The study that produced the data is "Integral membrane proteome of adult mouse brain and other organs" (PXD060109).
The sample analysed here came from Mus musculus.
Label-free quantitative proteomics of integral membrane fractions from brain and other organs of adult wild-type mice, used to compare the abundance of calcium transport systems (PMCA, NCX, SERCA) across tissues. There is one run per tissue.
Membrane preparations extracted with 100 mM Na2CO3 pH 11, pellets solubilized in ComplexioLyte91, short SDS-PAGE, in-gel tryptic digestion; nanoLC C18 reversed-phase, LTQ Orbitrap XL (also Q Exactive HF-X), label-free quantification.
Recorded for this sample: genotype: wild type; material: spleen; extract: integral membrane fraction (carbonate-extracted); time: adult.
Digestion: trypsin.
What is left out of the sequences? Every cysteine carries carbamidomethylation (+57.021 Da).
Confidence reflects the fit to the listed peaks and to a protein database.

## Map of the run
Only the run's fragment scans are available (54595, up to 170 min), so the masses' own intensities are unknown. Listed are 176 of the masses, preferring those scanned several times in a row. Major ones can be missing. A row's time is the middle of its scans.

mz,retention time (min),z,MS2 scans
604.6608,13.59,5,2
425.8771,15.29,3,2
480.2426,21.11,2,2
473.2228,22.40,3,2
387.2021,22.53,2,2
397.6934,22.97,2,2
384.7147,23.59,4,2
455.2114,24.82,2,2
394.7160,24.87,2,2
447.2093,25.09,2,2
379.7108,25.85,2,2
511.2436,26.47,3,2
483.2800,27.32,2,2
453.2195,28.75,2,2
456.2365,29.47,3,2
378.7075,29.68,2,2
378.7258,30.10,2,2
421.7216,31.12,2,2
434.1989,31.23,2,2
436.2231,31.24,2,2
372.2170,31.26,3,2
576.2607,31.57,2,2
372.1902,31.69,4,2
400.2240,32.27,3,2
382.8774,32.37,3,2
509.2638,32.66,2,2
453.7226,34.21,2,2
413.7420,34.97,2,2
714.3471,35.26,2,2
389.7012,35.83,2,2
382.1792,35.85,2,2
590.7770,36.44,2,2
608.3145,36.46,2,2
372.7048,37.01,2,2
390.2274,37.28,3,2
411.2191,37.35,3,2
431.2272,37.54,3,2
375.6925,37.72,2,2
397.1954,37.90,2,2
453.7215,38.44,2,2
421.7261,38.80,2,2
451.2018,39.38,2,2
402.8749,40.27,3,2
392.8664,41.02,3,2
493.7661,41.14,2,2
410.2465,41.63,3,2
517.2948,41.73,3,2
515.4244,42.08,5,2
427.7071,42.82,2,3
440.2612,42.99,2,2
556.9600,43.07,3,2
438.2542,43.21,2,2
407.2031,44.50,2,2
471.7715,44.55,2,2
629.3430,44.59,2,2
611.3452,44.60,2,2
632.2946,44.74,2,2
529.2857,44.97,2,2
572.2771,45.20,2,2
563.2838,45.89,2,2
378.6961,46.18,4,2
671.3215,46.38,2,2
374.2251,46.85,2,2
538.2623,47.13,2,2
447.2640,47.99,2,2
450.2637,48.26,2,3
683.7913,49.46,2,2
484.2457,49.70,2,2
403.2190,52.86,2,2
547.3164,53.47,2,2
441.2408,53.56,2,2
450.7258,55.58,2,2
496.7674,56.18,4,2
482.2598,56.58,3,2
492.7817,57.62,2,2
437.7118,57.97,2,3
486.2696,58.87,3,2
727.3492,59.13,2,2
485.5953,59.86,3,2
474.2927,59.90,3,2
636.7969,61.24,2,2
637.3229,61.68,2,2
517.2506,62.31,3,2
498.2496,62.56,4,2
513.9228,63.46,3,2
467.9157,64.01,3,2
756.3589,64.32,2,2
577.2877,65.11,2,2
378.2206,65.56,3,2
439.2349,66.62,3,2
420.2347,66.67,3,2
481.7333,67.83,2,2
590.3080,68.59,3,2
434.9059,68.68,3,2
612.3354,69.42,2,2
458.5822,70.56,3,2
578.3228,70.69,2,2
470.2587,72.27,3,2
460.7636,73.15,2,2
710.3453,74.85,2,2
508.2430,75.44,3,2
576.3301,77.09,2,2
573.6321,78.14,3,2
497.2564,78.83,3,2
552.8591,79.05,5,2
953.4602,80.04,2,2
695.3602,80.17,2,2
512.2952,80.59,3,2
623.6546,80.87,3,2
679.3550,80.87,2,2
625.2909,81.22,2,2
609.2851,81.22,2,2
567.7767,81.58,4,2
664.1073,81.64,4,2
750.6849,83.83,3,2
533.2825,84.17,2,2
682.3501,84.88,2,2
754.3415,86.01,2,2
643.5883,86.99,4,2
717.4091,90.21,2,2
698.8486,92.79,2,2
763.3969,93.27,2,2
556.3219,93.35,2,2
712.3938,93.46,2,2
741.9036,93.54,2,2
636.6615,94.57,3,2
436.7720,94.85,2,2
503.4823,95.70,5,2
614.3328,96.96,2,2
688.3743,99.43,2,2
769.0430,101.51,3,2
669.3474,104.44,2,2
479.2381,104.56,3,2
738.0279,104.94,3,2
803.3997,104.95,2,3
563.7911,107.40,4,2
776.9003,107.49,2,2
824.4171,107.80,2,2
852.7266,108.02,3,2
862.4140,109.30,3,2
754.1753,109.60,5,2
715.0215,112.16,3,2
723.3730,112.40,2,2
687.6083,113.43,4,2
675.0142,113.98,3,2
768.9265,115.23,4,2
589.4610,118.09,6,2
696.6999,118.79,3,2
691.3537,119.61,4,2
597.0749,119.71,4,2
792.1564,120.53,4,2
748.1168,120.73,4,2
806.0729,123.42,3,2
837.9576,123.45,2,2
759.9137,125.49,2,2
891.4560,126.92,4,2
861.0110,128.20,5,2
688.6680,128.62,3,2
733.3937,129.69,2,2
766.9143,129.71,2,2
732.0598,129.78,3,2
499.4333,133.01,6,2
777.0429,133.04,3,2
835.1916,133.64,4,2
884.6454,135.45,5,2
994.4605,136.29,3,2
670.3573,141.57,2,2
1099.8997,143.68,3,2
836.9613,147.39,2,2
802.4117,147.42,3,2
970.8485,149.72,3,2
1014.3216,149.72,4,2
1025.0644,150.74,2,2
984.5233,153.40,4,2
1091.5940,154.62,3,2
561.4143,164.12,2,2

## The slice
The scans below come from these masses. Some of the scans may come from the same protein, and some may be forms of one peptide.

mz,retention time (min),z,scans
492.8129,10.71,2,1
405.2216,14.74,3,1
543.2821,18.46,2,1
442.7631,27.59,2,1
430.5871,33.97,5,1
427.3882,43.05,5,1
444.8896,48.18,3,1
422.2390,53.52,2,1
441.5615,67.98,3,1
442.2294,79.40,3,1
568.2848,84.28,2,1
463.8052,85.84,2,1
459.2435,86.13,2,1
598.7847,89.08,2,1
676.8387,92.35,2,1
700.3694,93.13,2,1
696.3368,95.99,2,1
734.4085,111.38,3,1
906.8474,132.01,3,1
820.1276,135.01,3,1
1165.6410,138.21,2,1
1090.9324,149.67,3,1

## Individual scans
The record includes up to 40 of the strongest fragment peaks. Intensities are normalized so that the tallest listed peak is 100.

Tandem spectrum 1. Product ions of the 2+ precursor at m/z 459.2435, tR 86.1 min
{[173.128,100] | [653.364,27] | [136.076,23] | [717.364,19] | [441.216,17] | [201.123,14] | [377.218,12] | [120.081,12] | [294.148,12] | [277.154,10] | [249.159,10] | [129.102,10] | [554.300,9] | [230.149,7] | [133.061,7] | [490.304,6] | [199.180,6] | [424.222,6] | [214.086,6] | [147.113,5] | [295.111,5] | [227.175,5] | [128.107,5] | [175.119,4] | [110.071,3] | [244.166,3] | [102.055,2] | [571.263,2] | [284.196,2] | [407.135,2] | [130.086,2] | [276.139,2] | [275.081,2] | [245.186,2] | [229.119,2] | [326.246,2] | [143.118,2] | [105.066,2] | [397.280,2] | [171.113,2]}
Ions assigned:
120.081: imm(F)
129.102: y(1)-H2O
130.086: y(1)-NH3
136.076: imm(Y)
147.113: y(1)
173.128: a(2)
201.123: b(2)
230.149: y(2)-CH4SO
249.159: internal IY-CO
276.139: y(2)-H2O
277.154: internal IY
294.148: y(2)
295.111: internal FM[+15.9949]
377.218: y(3)-CH4SO
424.222: internal YLF
441.216: y(3)
490.304: y(4)-CH4SO
554.300: y(4)
653.364: y(5)-CH4SO
717.364: y(5)
Candidate: SIYLFM[+15.9949]K
Probability correct: 99%
From: MICOS complex subunit Mic27 (Apool, Q78IK4)

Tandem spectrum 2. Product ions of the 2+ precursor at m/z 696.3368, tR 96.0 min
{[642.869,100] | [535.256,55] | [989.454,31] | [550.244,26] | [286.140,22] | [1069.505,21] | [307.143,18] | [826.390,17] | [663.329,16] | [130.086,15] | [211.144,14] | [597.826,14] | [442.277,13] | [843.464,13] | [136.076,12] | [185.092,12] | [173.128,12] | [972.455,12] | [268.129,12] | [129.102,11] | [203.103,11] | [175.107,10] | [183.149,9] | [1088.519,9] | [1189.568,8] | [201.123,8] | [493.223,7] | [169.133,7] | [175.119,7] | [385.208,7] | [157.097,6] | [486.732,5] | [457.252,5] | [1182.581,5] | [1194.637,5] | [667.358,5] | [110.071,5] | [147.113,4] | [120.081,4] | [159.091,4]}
Ions assigned:
129.102: y(1)-H2O
130.086: y(1)-NH3
136.076: imm(Y)
147.113: y(1)
159.091: imm(W)
175.107: a(2)
185.092: b(2)-H2O
203.103: b(2)
286.140: b(3)-H2O
307.143: y(2)
385.208: b(4)-H2O
493.223: y(3)
550.244: y(4)
663.329: y(5)
826.390: y(6)
989.454: y(7)
1088.519: y(8)
1189.568: y(9)
Candidate: TTTVYYIGWCK
Probability correct: 99%
From: MICOS complex subunit Mic27 (Apool, Q78IK4)

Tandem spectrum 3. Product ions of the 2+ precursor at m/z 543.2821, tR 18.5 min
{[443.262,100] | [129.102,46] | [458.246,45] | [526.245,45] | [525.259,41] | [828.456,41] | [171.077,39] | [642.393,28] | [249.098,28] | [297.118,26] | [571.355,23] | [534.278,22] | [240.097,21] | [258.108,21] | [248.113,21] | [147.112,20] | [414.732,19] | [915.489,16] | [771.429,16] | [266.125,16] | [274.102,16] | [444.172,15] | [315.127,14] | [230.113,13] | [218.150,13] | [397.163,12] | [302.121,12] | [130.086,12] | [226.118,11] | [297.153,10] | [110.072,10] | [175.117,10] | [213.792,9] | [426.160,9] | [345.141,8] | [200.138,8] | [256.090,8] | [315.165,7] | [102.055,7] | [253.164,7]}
Ions assigned:
102.055: imm(E)
129.102: y(1)-H2O
130.086: y(1)-NH3
147.112: y(1)
171.077: b(2)
200.138: y(2)-H2O
218.150: y(2)
226.118: internal PQ
230.113: a(3)
240.097: b(3)-H2O
256.090: internal SGE-H2O
258.108: b(3)
274.102: internal SGE
297.118: b(4)-H2O
297.153: internal PQA
315.127: b(4)
345.141: internal ASGE
414.732: y(8)++
426.160: b(5)-H2O
443.262: y(4)
444.172: b(5)
458.246: y(9)++
534.278: parent-H2O++
571.355: y(5)
642.393: y(6)
771.429: y(7)
828.456: y(8)
915.489: y(9)
Candidate: [+27.9949]-AASGEAKPQAK
Probability correct: 90%
From: Histone H1.2 (H1-2, P15864)

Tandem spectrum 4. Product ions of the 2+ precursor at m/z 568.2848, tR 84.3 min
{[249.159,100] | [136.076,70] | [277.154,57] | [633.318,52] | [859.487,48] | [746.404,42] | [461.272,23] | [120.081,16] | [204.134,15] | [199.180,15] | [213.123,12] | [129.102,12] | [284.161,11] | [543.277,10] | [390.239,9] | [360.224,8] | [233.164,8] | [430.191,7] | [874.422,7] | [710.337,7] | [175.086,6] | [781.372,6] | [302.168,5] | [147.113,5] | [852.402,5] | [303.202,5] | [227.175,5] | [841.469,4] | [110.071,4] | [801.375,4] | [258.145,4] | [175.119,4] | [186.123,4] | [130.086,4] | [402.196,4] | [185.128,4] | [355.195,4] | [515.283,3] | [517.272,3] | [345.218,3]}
Ions assigned:
129.102: y(1)-H2O
130.086: y(1)-NH3
136.076: imm(Y)
147.113: y(1)
185.128: a(2)
213.123: b(2)
258.145: y(2)-H2O
284.161: b(3)
355.195: b(4)
710.337: y(6)
781.372: y(7)
852.402: y(8)
Candidate: [+27.9949]-ALAAAGYDVEK
Probability correct: 70%
Alternatives: another sequence or form (30%)
From: Histone H1.2 (H1-2, P15864) (or a close relative), if the peptide is right

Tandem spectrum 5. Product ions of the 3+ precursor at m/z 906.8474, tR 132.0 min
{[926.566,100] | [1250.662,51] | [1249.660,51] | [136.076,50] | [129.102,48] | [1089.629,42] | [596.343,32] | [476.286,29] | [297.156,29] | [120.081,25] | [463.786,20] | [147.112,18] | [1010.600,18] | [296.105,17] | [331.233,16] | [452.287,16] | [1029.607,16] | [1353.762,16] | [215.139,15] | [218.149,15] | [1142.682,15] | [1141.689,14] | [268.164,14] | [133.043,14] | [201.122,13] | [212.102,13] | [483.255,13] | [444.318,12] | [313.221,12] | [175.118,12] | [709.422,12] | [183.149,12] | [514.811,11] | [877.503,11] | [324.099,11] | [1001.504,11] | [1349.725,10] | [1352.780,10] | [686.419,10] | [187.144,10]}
Ions assigned:
129.102: y(1)-H2O
133.043: imm(C(cam))
136.076: imm(Y)
147.112: y(1)
187.144: internal TL-CO
201.122: y(2)-NH3
215.139: internal TL
218.149: y(2)
268.164: internal PLG
296.105: internal CY-CO
297.156: internal PAQ
313.221: b(3)
324.099: internal CY
331.233: y(3)
444.318: y(4)
452.287: internal PLGLA
463.786: y(9)++
476.286: b(4)
483.255: internal PAQSV
514.811: b(10)++
596.343: internal PAQSVI
686.419: b(6)
926.566: y(9)
1010.600: b(10)-H2O
1089.629: y(10)
1141.689: b(11)
1142.682: b(11) M+1
1249.660: y(11)
1250.662: y(11) M+1
1352.780: b(14)-H2O
Candidate: KIAYPLGLATLGATVCYPAQSVIIAK
Probability correct: 90%
From: MICOS complex subunit Mic27 (Apool, Q78IK4)

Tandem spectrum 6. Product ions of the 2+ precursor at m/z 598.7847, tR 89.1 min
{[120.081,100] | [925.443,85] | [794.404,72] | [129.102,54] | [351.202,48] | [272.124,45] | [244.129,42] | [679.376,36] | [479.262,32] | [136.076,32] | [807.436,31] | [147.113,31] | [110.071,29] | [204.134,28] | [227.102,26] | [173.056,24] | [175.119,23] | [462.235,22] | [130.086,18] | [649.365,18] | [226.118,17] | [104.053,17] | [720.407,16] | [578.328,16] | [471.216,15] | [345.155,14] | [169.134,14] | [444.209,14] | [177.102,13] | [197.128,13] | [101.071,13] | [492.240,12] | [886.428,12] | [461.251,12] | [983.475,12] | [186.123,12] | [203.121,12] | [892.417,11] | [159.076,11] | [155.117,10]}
Ions assigned:
101.071: imm(Q)
104.053: imm(M)
120.081: imm(F)
129.102: y(1)-H2O
130.086: y(1)-NH3
147.113: y(1)
173.056: b(2)
186.123: y(2)-H2O
204.134: y(2)
244.129: a(3)
272.124: b(3)
351.202: y(3)
444.209: internal DTVQ
461.251: y(4)-H2O
462.235: y(4)-NH3
479.262: y(4)
578.328: y(5)
679.376: y(6)
794.404: y(7)
925.443: y(8)
Candidate: N[+0.9840]GVMDTVQFGK
Probability correct: 98%
From: MICOS complex subunit Mic27 (Apool, Q78IK4)

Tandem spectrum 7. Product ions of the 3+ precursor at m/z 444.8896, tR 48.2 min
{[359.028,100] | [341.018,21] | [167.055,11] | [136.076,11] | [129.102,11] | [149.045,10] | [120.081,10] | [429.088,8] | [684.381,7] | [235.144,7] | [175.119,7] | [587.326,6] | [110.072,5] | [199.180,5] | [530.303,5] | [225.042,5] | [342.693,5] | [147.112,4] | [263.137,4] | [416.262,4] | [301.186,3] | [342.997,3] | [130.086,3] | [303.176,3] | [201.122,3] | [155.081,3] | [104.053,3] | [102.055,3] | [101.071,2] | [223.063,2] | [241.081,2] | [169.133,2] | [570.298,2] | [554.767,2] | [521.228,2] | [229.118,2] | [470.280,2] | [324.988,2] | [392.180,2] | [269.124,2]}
Ions assigned:
101.071: imm(Q)
102.055: imm(E)
136.076: imm(Y)
175.119: y(1)
235.144: a(2)
263.137: b(2)
269.124: internal PGN
303.176: y(2)
342.693: y(6)++
392.180: b(3)
416.262: y(3)
521.228: b(4)
530.303: y(4)
570.298: y(5)-NH3
587.326: y(5)
684.381: y(6)
Candidate: YVEEQPGNLQR
Probability correct: 99%
From: MICOS complex subunit Mic27 (Apool, Q78IK4)

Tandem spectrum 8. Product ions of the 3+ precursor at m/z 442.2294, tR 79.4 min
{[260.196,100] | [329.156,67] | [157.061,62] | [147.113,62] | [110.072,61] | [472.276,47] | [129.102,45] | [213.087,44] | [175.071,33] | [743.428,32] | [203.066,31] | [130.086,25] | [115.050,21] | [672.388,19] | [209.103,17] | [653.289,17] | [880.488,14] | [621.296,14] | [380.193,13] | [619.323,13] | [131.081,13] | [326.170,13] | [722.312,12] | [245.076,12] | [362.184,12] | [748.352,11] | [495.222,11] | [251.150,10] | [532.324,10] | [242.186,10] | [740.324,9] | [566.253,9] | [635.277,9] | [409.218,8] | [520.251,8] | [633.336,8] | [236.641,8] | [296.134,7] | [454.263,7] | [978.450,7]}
Ions assigned:
110.072: imm(H)
129.102: y(1)-H2O
130.086: y(1)-NH3
147.113: y(1)
175.071: a(2)
203.066: b(2)
209.103: internal HA
213.087: internal PD
236.641: y(4)++
242.186: y(2)-H2O
245.076: internal DE
251.150: internal IH
260.196: y(2)
296.134: internal HAS
326.170: internal LPD
362.184: internal EIH-H2O
380.193: internal EIH
409.218: internal IHAS
454.263: y(4)-H2O
472.276: y(4)
495.222: internal DEIH
619.323: y(11)++
635.277: b(6)-H2O
653.289: b(6)
672.388: y(6)
722.312: b(7)-H2O
740.324: b(7)
743.428: y(7)
880.488: y(8)
Candidate: SDEIHASLPDLK
Probability correct: 99%
From: MICOS complex subunit Mic27 (Apool, Q78IK4)

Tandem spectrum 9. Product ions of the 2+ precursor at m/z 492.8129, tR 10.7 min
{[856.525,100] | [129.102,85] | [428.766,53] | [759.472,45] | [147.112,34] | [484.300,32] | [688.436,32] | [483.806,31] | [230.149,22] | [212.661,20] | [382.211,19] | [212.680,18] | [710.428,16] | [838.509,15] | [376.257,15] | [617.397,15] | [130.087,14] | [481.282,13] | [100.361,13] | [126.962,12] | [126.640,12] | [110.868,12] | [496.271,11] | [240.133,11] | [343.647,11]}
Ions assigned:
129.102: y(1)-H2O
130.087: y(1)-NH3
147.112: y(1)
230.149: internal TK
240.133: internal PAA
376.257: y(3)
382.211: internal PAAAA
428.766: y(9)++
483.806: parent-H2O++
484.300: parent-NH3++
617.397: y(6)
688.436: y(7)
710.428: b(8)
759.472: y(8)
838.509: b(9)
856.525: y(9)
Candidate: KPAAAAVTKK
Probability correct: 99%
From: Histone H1.2 (H1-2, P15864)

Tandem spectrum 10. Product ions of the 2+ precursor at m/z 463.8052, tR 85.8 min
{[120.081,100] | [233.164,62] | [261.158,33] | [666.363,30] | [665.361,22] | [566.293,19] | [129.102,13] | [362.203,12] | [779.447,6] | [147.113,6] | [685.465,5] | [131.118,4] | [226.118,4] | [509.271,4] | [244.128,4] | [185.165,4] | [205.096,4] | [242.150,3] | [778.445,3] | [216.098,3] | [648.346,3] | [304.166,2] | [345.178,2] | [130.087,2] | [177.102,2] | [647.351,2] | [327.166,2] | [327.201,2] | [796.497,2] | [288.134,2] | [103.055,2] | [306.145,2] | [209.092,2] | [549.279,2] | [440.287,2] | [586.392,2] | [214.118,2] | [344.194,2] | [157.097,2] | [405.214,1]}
Ions assigned:
129.102: y(1)-H2O
130.087: y(1)-NH3
147.113: y(1)
242.150: b(2)
586.392: y(5)
685.465: y(6)
796.497: y(7)-NH3
Candidate: LQVNILVK
Probability correct: 50%
Alternatives: another sequence or form (50%)
From: Platelet glycoprotein 4 (Cd36, Q08857), if the peptide is right

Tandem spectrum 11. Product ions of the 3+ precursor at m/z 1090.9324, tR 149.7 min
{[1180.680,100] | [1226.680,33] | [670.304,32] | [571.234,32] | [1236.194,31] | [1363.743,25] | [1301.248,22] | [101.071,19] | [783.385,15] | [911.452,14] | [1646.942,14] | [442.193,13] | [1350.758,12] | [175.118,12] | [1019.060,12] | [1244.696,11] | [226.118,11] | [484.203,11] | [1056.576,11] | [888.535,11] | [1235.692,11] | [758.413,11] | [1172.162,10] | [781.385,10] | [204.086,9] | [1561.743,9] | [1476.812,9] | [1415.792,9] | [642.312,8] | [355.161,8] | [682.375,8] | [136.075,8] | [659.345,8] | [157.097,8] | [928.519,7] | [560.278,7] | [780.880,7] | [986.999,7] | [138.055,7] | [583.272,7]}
Ions assigned:
101.071: imm(Q)
136.075: imm(Y)
157.097: a(2)
175.118: y(1)
226.118: internal PQ
355.161: internal PQE
442.193: b(4)
484.203: internal PQEE
560.278: y(4)
571.234: b(5)
583.272: internal PQEEV
642.312: y(5)-NH3
659.345: y(5)
670.304: b(6)
682.375: y(12)++
758.413: y(6)
783.385: b(7)
911.452: b(8)
928.519: y(8)
1019.060: y(18)++
1056.576: y(9)
1180.680: y(21)++
1226.680: y(11)
1235.692: y(22)-H2O++
1236.194: y(22)-NH3++
1244.696: y(22)++
1301.248: y(23)++
1363.743: y(12)
1476.812: y(13)
1646.942: y(15)
Candidate: SPQEEVLQPLINLYGLLHGLQAVVVQQER
Probability correct: 99%
From: Rho guanine nucleotide exchange factor 2 (Arhgef2, Q60875)

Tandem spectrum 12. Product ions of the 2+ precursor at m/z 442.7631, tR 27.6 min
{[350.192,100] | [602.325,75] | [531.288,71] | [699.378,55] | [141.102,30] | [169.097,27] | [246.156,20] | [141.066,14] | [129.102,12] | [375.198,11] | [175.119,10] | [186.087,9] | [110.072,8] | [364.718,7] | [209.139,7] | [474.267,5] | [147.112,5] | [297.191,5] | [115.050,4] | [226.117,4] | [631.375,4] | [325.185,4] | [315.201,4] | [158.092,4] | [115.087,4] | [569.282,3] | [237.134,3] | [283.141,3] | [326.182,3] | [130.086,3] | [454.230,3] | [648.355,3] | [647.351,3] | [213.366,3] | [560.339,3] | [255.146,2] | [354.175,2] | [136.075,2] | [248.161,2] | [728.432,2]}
Ions assigned:
129.102: a(1)
130.086: y(1)-NH3
147.112: y(1)
248.161: y(2)
297.191: a(3)
325.185: b(3)
364.718: y(8)++
560.339: y(6)
631.375: y(7)
728.432: y(8)
Candidate: K[+27.9949]PAAAAVTK
Probability correct: 40%
Alternatives: another sequence or form (60%)
From: Histone H1.2 (H1-2, P15864), if the peptide is right

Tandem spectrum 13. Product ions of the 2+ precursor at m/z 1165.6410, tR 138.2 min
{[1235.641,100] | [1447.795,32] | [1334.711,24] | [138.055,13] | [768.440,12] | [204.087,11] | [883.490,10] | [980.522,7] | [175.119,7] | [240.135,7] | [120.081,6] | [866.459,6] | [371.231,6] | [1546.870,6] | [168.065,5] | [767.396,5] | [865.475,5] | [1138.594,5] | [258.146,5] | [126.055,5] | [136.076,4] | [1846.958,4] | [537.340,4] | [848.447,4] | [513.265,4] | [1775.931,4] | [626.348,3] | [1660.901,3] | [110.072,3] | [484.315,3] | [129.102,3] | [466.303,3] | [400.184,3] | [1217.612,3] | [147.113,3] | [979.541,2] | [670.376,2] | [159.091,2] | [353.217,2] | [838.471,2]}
Ions assigned:
120.081: imm(F)
136.076: imm(Y)
175.119: y(1)
240.135: b(3)-H2O
258.146: b(3)
353.217: b(4)-H2O
371.231: b(4)
400.184: internal ADNV
466.303: b(5)-H2O
484.315: b(5)
537.340: b(6)-H2O
670.376: b(7)
767.396: b(8)-NH3
768.440: y(6)
865.475: b(9)-H2O
866.459: b(9)-NH3
883.490: b(9)
979.541: b(10)-NH3
980.522: y(8)
1138.594: y(10)
1235.641: y(11)
1334.711: y(12)
1447.795: b(15)
1546.870: y(14)
1660.901: y(15)
1775.931: y(16)
1846.958: y(17)
Candidate: GTVLLADNVIVPGTPDFLAYVR
Probability correct: 99%
From: Catechol O-methyltransferase (Comt, O88587)

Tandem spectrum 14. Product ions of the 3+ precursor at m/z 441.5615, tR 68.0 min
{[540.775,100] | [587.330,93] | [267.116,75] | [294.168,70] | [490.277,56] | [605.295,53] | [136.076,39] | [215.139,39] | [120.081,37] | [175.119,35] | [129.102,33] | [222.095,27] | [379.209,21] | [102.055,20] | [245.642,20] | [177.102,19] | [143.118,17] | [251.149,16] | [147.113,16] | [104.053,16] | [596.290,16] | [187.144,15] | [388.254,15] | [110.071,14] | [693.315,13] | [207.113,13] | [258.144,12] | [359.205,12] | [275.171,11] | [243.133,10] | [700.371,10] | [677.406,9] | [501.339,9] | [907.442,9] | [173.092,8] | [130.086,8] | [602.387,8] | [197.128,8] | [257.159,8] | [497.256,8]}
Ions assigned:
102.055: imm(E)
120.081: imm(F)
175.119: y(1)
215.139: a(2)
243.133: b(2)
359.205: y(6)++
497.256: y(8)++
540.775: y(9)++
596.290: y(10)-H2O++
605.295: y(10)++
693.315: b(6)
700.371: y(6)-NH3
Candidate: LESFESLRGER
Probability correct: 99%
From: Rho guanine nucleotide exchange factor 2 (Arhgef2, Q60875)
Likely also present: LHQLTETLIQK, 3+, precursor 441.93. Ions: y(1) 147.113, b(2) 251.149, y(2) 275.171, b(3) 379.209, y(3) 388.254, y(4) 501.339, y(5) 602.387

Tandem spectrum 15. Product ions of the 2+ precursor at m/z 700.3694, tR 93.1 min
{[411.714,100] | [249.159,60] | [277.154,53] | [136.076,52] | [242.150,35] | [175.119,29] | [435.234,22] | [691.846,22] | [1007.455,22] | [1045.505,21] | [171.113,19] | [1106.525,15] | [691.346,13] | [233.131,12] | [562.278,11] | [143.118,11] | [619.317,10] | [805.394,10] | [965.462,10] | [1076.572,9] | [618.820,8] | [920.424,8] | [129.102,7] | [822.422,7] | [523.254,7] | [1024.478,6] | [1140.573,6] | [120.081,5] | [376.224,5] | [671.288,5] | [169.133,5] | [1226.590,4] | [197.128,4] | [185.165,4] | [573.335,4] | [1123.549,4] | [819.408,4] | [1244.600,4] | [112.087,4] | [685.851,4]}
Ions assigned:
129.102: y(1)-H2O
143.118: a(2)
171.113: b(2)
242.150: b(3)
523.254: y(9)++
819.408: y(7)
1045.505: y(9)
1140.573: y(10)-H2O
Candidate: GIALPETVEDVEK
Probability correct: 90%
From: Solute carrier family 22 member 3 (Slc22a3, Q9WTW5)

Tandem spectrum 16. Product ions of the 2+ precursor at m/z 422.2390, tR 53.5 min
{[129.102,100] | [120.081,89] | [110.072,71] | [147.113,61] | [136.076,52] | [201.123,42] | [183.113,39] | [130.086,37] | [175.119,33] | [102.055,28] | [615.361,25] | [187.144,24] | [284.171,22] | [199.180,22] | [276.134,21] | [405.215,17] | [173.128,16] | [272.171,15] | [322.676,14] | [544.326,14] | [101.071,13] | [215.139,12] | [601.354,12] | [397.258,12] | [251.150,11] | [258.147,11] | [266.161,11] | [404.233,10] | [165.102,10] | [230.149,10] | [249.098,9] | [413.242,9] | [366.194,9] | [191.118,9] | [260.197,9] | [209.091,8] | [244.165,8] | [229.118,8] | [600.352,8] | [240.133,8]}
Ions assigned:
102.055: a(1)
110.072: imm(H)
120.081: imm(F)
129.102: y(1)-H2O
130.086: y(1)-NH3
147.113: y(1)
201.123: a(2)
229.118: b(2)
251.150: internal LH
266.161: y(2)-H2O
284.171: y(2)
397.258: y(3)
544.326: y(4)
615.361: y(5)
Candidate: EVAFLHK
Probability correct: 95%
From: UV radiation resistance-associated protein (Uvrag, Q8K245)

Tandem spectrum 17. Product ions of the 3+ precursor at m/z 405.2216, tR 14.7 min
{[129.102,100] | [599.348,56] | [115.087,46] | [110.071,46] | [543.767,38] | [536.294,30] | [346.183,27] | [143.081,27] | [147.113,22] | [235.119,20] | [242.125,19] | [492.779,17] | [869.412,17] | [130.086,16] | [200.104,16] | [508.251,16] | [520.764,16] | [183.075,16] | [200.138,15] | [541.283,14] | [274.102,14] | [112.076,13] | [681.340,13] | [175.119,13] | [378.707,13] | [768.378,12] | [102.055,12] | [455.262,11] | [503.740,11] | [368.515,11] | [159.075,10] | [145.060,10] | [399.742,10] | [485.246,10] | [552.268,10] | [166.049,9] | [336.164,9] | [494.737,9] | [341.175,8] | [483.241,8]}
Ions assigned:
102.055: imm(E)
115.087: a(2)
129.102: y(1)-H2O
130.086: y(1)-NH3
143.081: b(2)
147.113: y(1)
274.102: internal SGE
399.742: y(7)++
455.262: y(8)-H2O++
492.779: y(9)++
536.294: y(10)++
599.348: y(5)
Candidate: AASGEAKPQAK[+27.9949]K
Probability correct: 35%
Alternatives: another sequence or form (65%)
From: Histone H1.2 (H1-2, P15864), if the peptide is right

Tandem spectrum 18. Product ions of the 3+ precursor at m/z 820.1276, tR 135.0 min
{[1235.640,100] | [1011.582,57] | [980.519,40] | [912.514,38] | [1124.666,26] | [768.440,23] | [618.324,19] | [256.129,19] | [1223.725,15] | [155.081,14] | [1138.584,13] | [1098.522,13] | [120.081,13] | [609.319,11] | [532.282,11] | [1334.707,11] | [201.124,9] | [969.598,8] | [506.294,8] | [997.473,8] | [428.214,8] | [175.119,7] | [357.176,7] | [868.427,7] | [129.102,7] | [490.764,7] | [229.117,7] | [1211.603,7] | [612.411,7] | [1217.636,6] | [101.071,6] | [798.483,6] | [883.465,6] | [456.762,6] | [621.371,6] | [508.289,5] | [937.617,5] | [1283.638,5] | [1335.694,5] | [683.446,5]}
Compared with scan 13, this peptide measures about 128.09 Da heavier. Recurring here: scan 13's y(1), y(6), y(8), y(10), y(11) and y(12). Moved by the same mass: scan 13's b(5) to 612.411 (b(6) here), b(9) to 1011.582 (b(10) here).
Ions assigned:
120.081: imm(F)
155.081: internal PG
175.119: y(1)
201.124: internal TV
256.129: internal PGT
456.762: b(9)++
490.764: y(8)++
506.294: b(10)++
508.289: y(4)
532.282: y(9)-H2O++
609.319: y(11)-H2O++
612.411: b(6)
618.324: y(11)++
621.371: y(5)
683.446: b(7)
768.440: y(6)
883.465: y(7)
912.514: b(9)
980.519: y(8)
1011.582: b(10)
1124.666: b(11)
1138.584: y(10)
1217.636: y(11)-H2O
1223.725: b(12)
1235.640: y(11)
1334.707: y(12)
Candidate: KGTVLLADNVIVPGTPDFLAYVR
Probability correct: 99%
From: Catechol O-methyltransferase (Comt, O88587)
Likely also present: DLQALTEAMYTNLR, 2+, precursor 819.91. Ions: b(2) 229.117, b(3) 357.176, b(4) 428.214, y(8) 997.473, y(9) 1098.522, y(10) 1211.603

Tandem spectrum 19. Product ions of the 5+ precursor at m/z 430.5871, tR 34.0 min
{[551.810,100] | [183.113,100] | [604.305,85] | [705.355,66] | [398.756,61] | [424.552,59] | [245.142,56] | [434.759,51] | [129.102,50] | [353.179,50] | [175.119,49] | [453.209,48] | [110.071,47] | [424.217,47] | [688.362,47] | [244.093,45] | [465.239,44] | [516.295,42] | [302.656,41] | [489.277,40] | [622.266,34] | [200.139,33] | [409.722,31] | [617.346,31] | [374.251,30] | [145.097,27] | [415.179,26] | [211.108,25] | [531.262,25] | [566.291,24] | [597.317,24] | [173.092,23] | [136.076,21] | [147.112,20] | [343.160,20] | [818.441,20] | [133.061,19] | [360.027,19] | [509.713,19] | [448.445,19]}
Ions assigned:
110.071: imm(H)
136.076: imm(Y)
175.119: y(1)
415.179: y(10)+++
622.266: y(10)++
Candidate: LMDHGQSHPDDKDM[+15.9949]YSTR
Probability correct: 60%
Alternatives: another sequence or form (40%)
From: MICOS complex subunit Mic27 (Apool, Q78IK4), if the peptide is right

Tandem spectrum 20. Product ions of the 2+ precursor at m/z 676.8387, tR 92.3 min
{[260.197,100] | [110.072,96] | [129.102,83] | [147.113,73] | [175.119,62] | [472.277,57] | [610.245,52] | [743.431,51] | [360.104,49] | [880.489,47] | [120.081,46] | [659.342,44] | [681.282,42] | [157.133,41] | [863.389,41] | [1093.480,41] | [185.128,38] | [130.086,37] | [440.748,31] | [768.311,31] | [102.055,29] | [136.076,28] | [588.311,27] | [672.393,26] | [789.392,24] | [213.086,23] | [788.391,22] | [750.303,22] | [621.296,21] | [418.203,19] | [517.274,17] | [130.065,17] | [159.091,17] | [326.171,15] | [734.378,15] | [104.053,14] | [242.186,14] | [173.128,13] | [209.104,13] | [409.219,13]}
Compared with scan 8, this peptide measures about 28.00 Da heavier. Shared peaks include that scan's y(1), y(2), y(4), y(6), y(7) and y(8). Shifted by that mass: scan 8's b(6) to 681.282, b(7) to 768.311.
Ions assigned:
102.055: imm(E)
110.072: imm(H)
129.102: y(1)-H2O
130.086: y(1)-NH3
147.113: y(1)
209.104: internal HA
213.086: internal PD
242.186: y(2)-H2O
260.197: y(2)
326.171: internal LPD
360.104: b(3)
409.219: internal IHAS
440.748: y(8)++
472.277: y(4)
610.245: b(5)
672.393: y(6)
681.282: b(6)
743.431: y(7)
750.303: b(7)-H2O
768.311: b(7)
863.389: b(8)-H2O
880.489: y(8)
1093.480: b(10)
Candidate: [+27.9949]-SDEIHASLPDLK
Probability correct: 85%
Alternatives: another sequence or form (15%)
From: MICOS complex subunit Mic27 (Apool, Q78IK4)

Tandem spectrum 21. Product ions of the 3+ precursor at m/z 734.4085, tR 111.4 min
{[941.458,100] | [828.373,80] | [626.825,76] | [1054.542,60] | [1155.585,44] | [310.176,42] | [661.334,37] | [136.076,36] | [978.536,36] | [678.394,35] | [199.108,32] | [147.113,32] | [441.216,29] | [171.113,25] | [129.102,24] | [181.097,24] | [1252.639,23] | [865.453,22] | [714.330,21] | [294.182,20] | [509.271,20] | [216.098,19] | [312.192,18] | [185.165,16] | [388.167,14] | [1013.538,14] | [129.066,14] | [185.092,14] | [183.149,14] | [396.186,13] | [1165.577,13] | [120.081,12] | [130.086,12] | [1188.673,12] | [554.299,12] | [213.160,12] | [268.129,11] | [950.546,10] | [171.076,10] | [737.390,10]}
Ions assigned: no assignments
Candidate: unidentified

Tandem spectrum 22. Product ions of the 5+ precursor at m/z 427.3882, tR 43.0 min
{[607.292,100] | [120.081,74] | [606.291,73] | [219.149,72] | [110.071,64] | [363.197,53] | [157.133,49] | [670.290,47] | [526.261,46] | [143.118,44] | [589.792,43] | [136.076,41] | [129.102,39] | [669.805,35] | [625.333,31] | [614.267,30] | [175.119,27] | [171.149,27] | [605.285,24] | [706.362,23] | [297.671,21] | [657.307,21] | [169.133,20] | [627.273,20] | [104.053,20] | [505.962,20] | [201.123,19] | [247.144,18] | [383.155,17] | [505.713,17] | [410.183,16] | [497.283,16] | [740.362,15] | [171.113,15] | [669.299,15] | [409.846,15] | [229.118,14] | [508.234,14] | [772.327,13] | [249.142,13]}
Ions assigned:
104.053: imm(M)
110.071: imm(H)
136.076: imm(Y)
175.119: y(1)
363.197: y(3)
409.846: y(10)+++
410.183: y(10)+++ M+1
508.234: y(8)++
526.261: y(4)
614.267: y(10)++
657.307: y(5)
772.327: y(6)
Candidate: LMDHGQSHPDDKDMYSTR
Probability correct: 90%
From: MICOS complex subunit Mic27 (Apool, Q78IK4)

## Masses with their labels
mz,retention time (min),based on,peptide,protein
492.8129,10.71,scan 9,KPAAAAVTKK,H1-2
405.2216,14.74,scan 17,AASGEAKPQAK[+27.9949]K (only a guess),"H1-2, if the peptide is right"
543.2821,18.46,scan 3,[+27.9949]-AASGEAKPQAK,H1-2
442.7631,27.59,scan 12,K[+27.9949]PAAAAVTK (only a guess),"H1-2, if the peptide is right"
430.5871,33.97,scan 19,LMDHGQSHPDDKDM[+15.9949]YSTR (uncertain),"Apool, if the peptide is right"
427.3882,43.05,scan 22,LMDHGQSHPDDKDMYSTR,Apool
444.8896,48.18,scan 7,YVEEQPGNLQR,Apool
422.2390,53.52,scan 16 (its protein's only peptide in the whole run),EVAFLHK,Uvrag (rests on one peptide)
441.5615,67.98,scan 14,LESFESLRGER,Arhgef2
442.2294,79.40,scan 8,SDEIHASLPDLK,Apool
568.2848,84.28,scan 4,[+27.9949]-ALAAAGYDVEK (uncertain),"H1-2 (or a close relative), if the peptide is right"
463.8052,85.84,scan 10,LQVNILVK (uncertain),"Cd36, if the peptide is right"
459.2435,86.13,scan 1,SIYLFM[+15.9949]K,Apool
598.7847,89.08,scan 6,N[+0.9840]GVMDTVQFGK,Apool
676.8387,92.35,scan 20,[+27.9949]-SDEIHASLPDLK,Apool
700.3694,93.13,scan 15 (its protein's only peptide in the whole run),GIALPETVEDVEK,Slc22a3 (rests on one peptide)
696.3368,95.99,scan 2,TTTVYYIGWCK,Apool
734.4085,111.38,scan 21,unlabelled,-
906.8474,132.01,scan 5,KIAYPLGLATLGATVCYPAQSVIIAK,Apool
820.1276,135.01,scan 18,KGTVLLADNVIVPGTPDFLAYVR,Comt
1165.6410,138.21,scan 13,GTVLLADNVIVPGTPDFLAYVR,Comt
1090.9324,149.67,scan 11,SPQEEVLQPLINLYGLLHGLQAVVVQQER,Arhgef2

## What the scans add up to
- Scans 1, 2, 5, 6, 7, 8, 20 and 22: 7 peptides of MICOS complex subunit Mic27 (Apool, Q78IK4). These scans cover residues 53-63, 70-98, 137-162, 204-215 and 247-264 of its 265 residues. Scan 19 may belong here too.
- Scans 3 and 9: 2 peptides of Histone H1.2 (H1-2, P15864). These scans cover residues 111-121 and 160-169 of its 212 residues. Scans 4, 12 and 17 may belong here too.
- Scans 11 and 14: 2 peptides of Rho guanine nucleotide exchange factor 2 (Arhgef2, Q60875). These scans cover residues 644-654 and 732-760 of its 985 residues.
- Scans 13 and 18: 2 peptides of Catechol O-methyltransferase (Comt, O88587). These scans cover residues 205-227 of its 265 residues.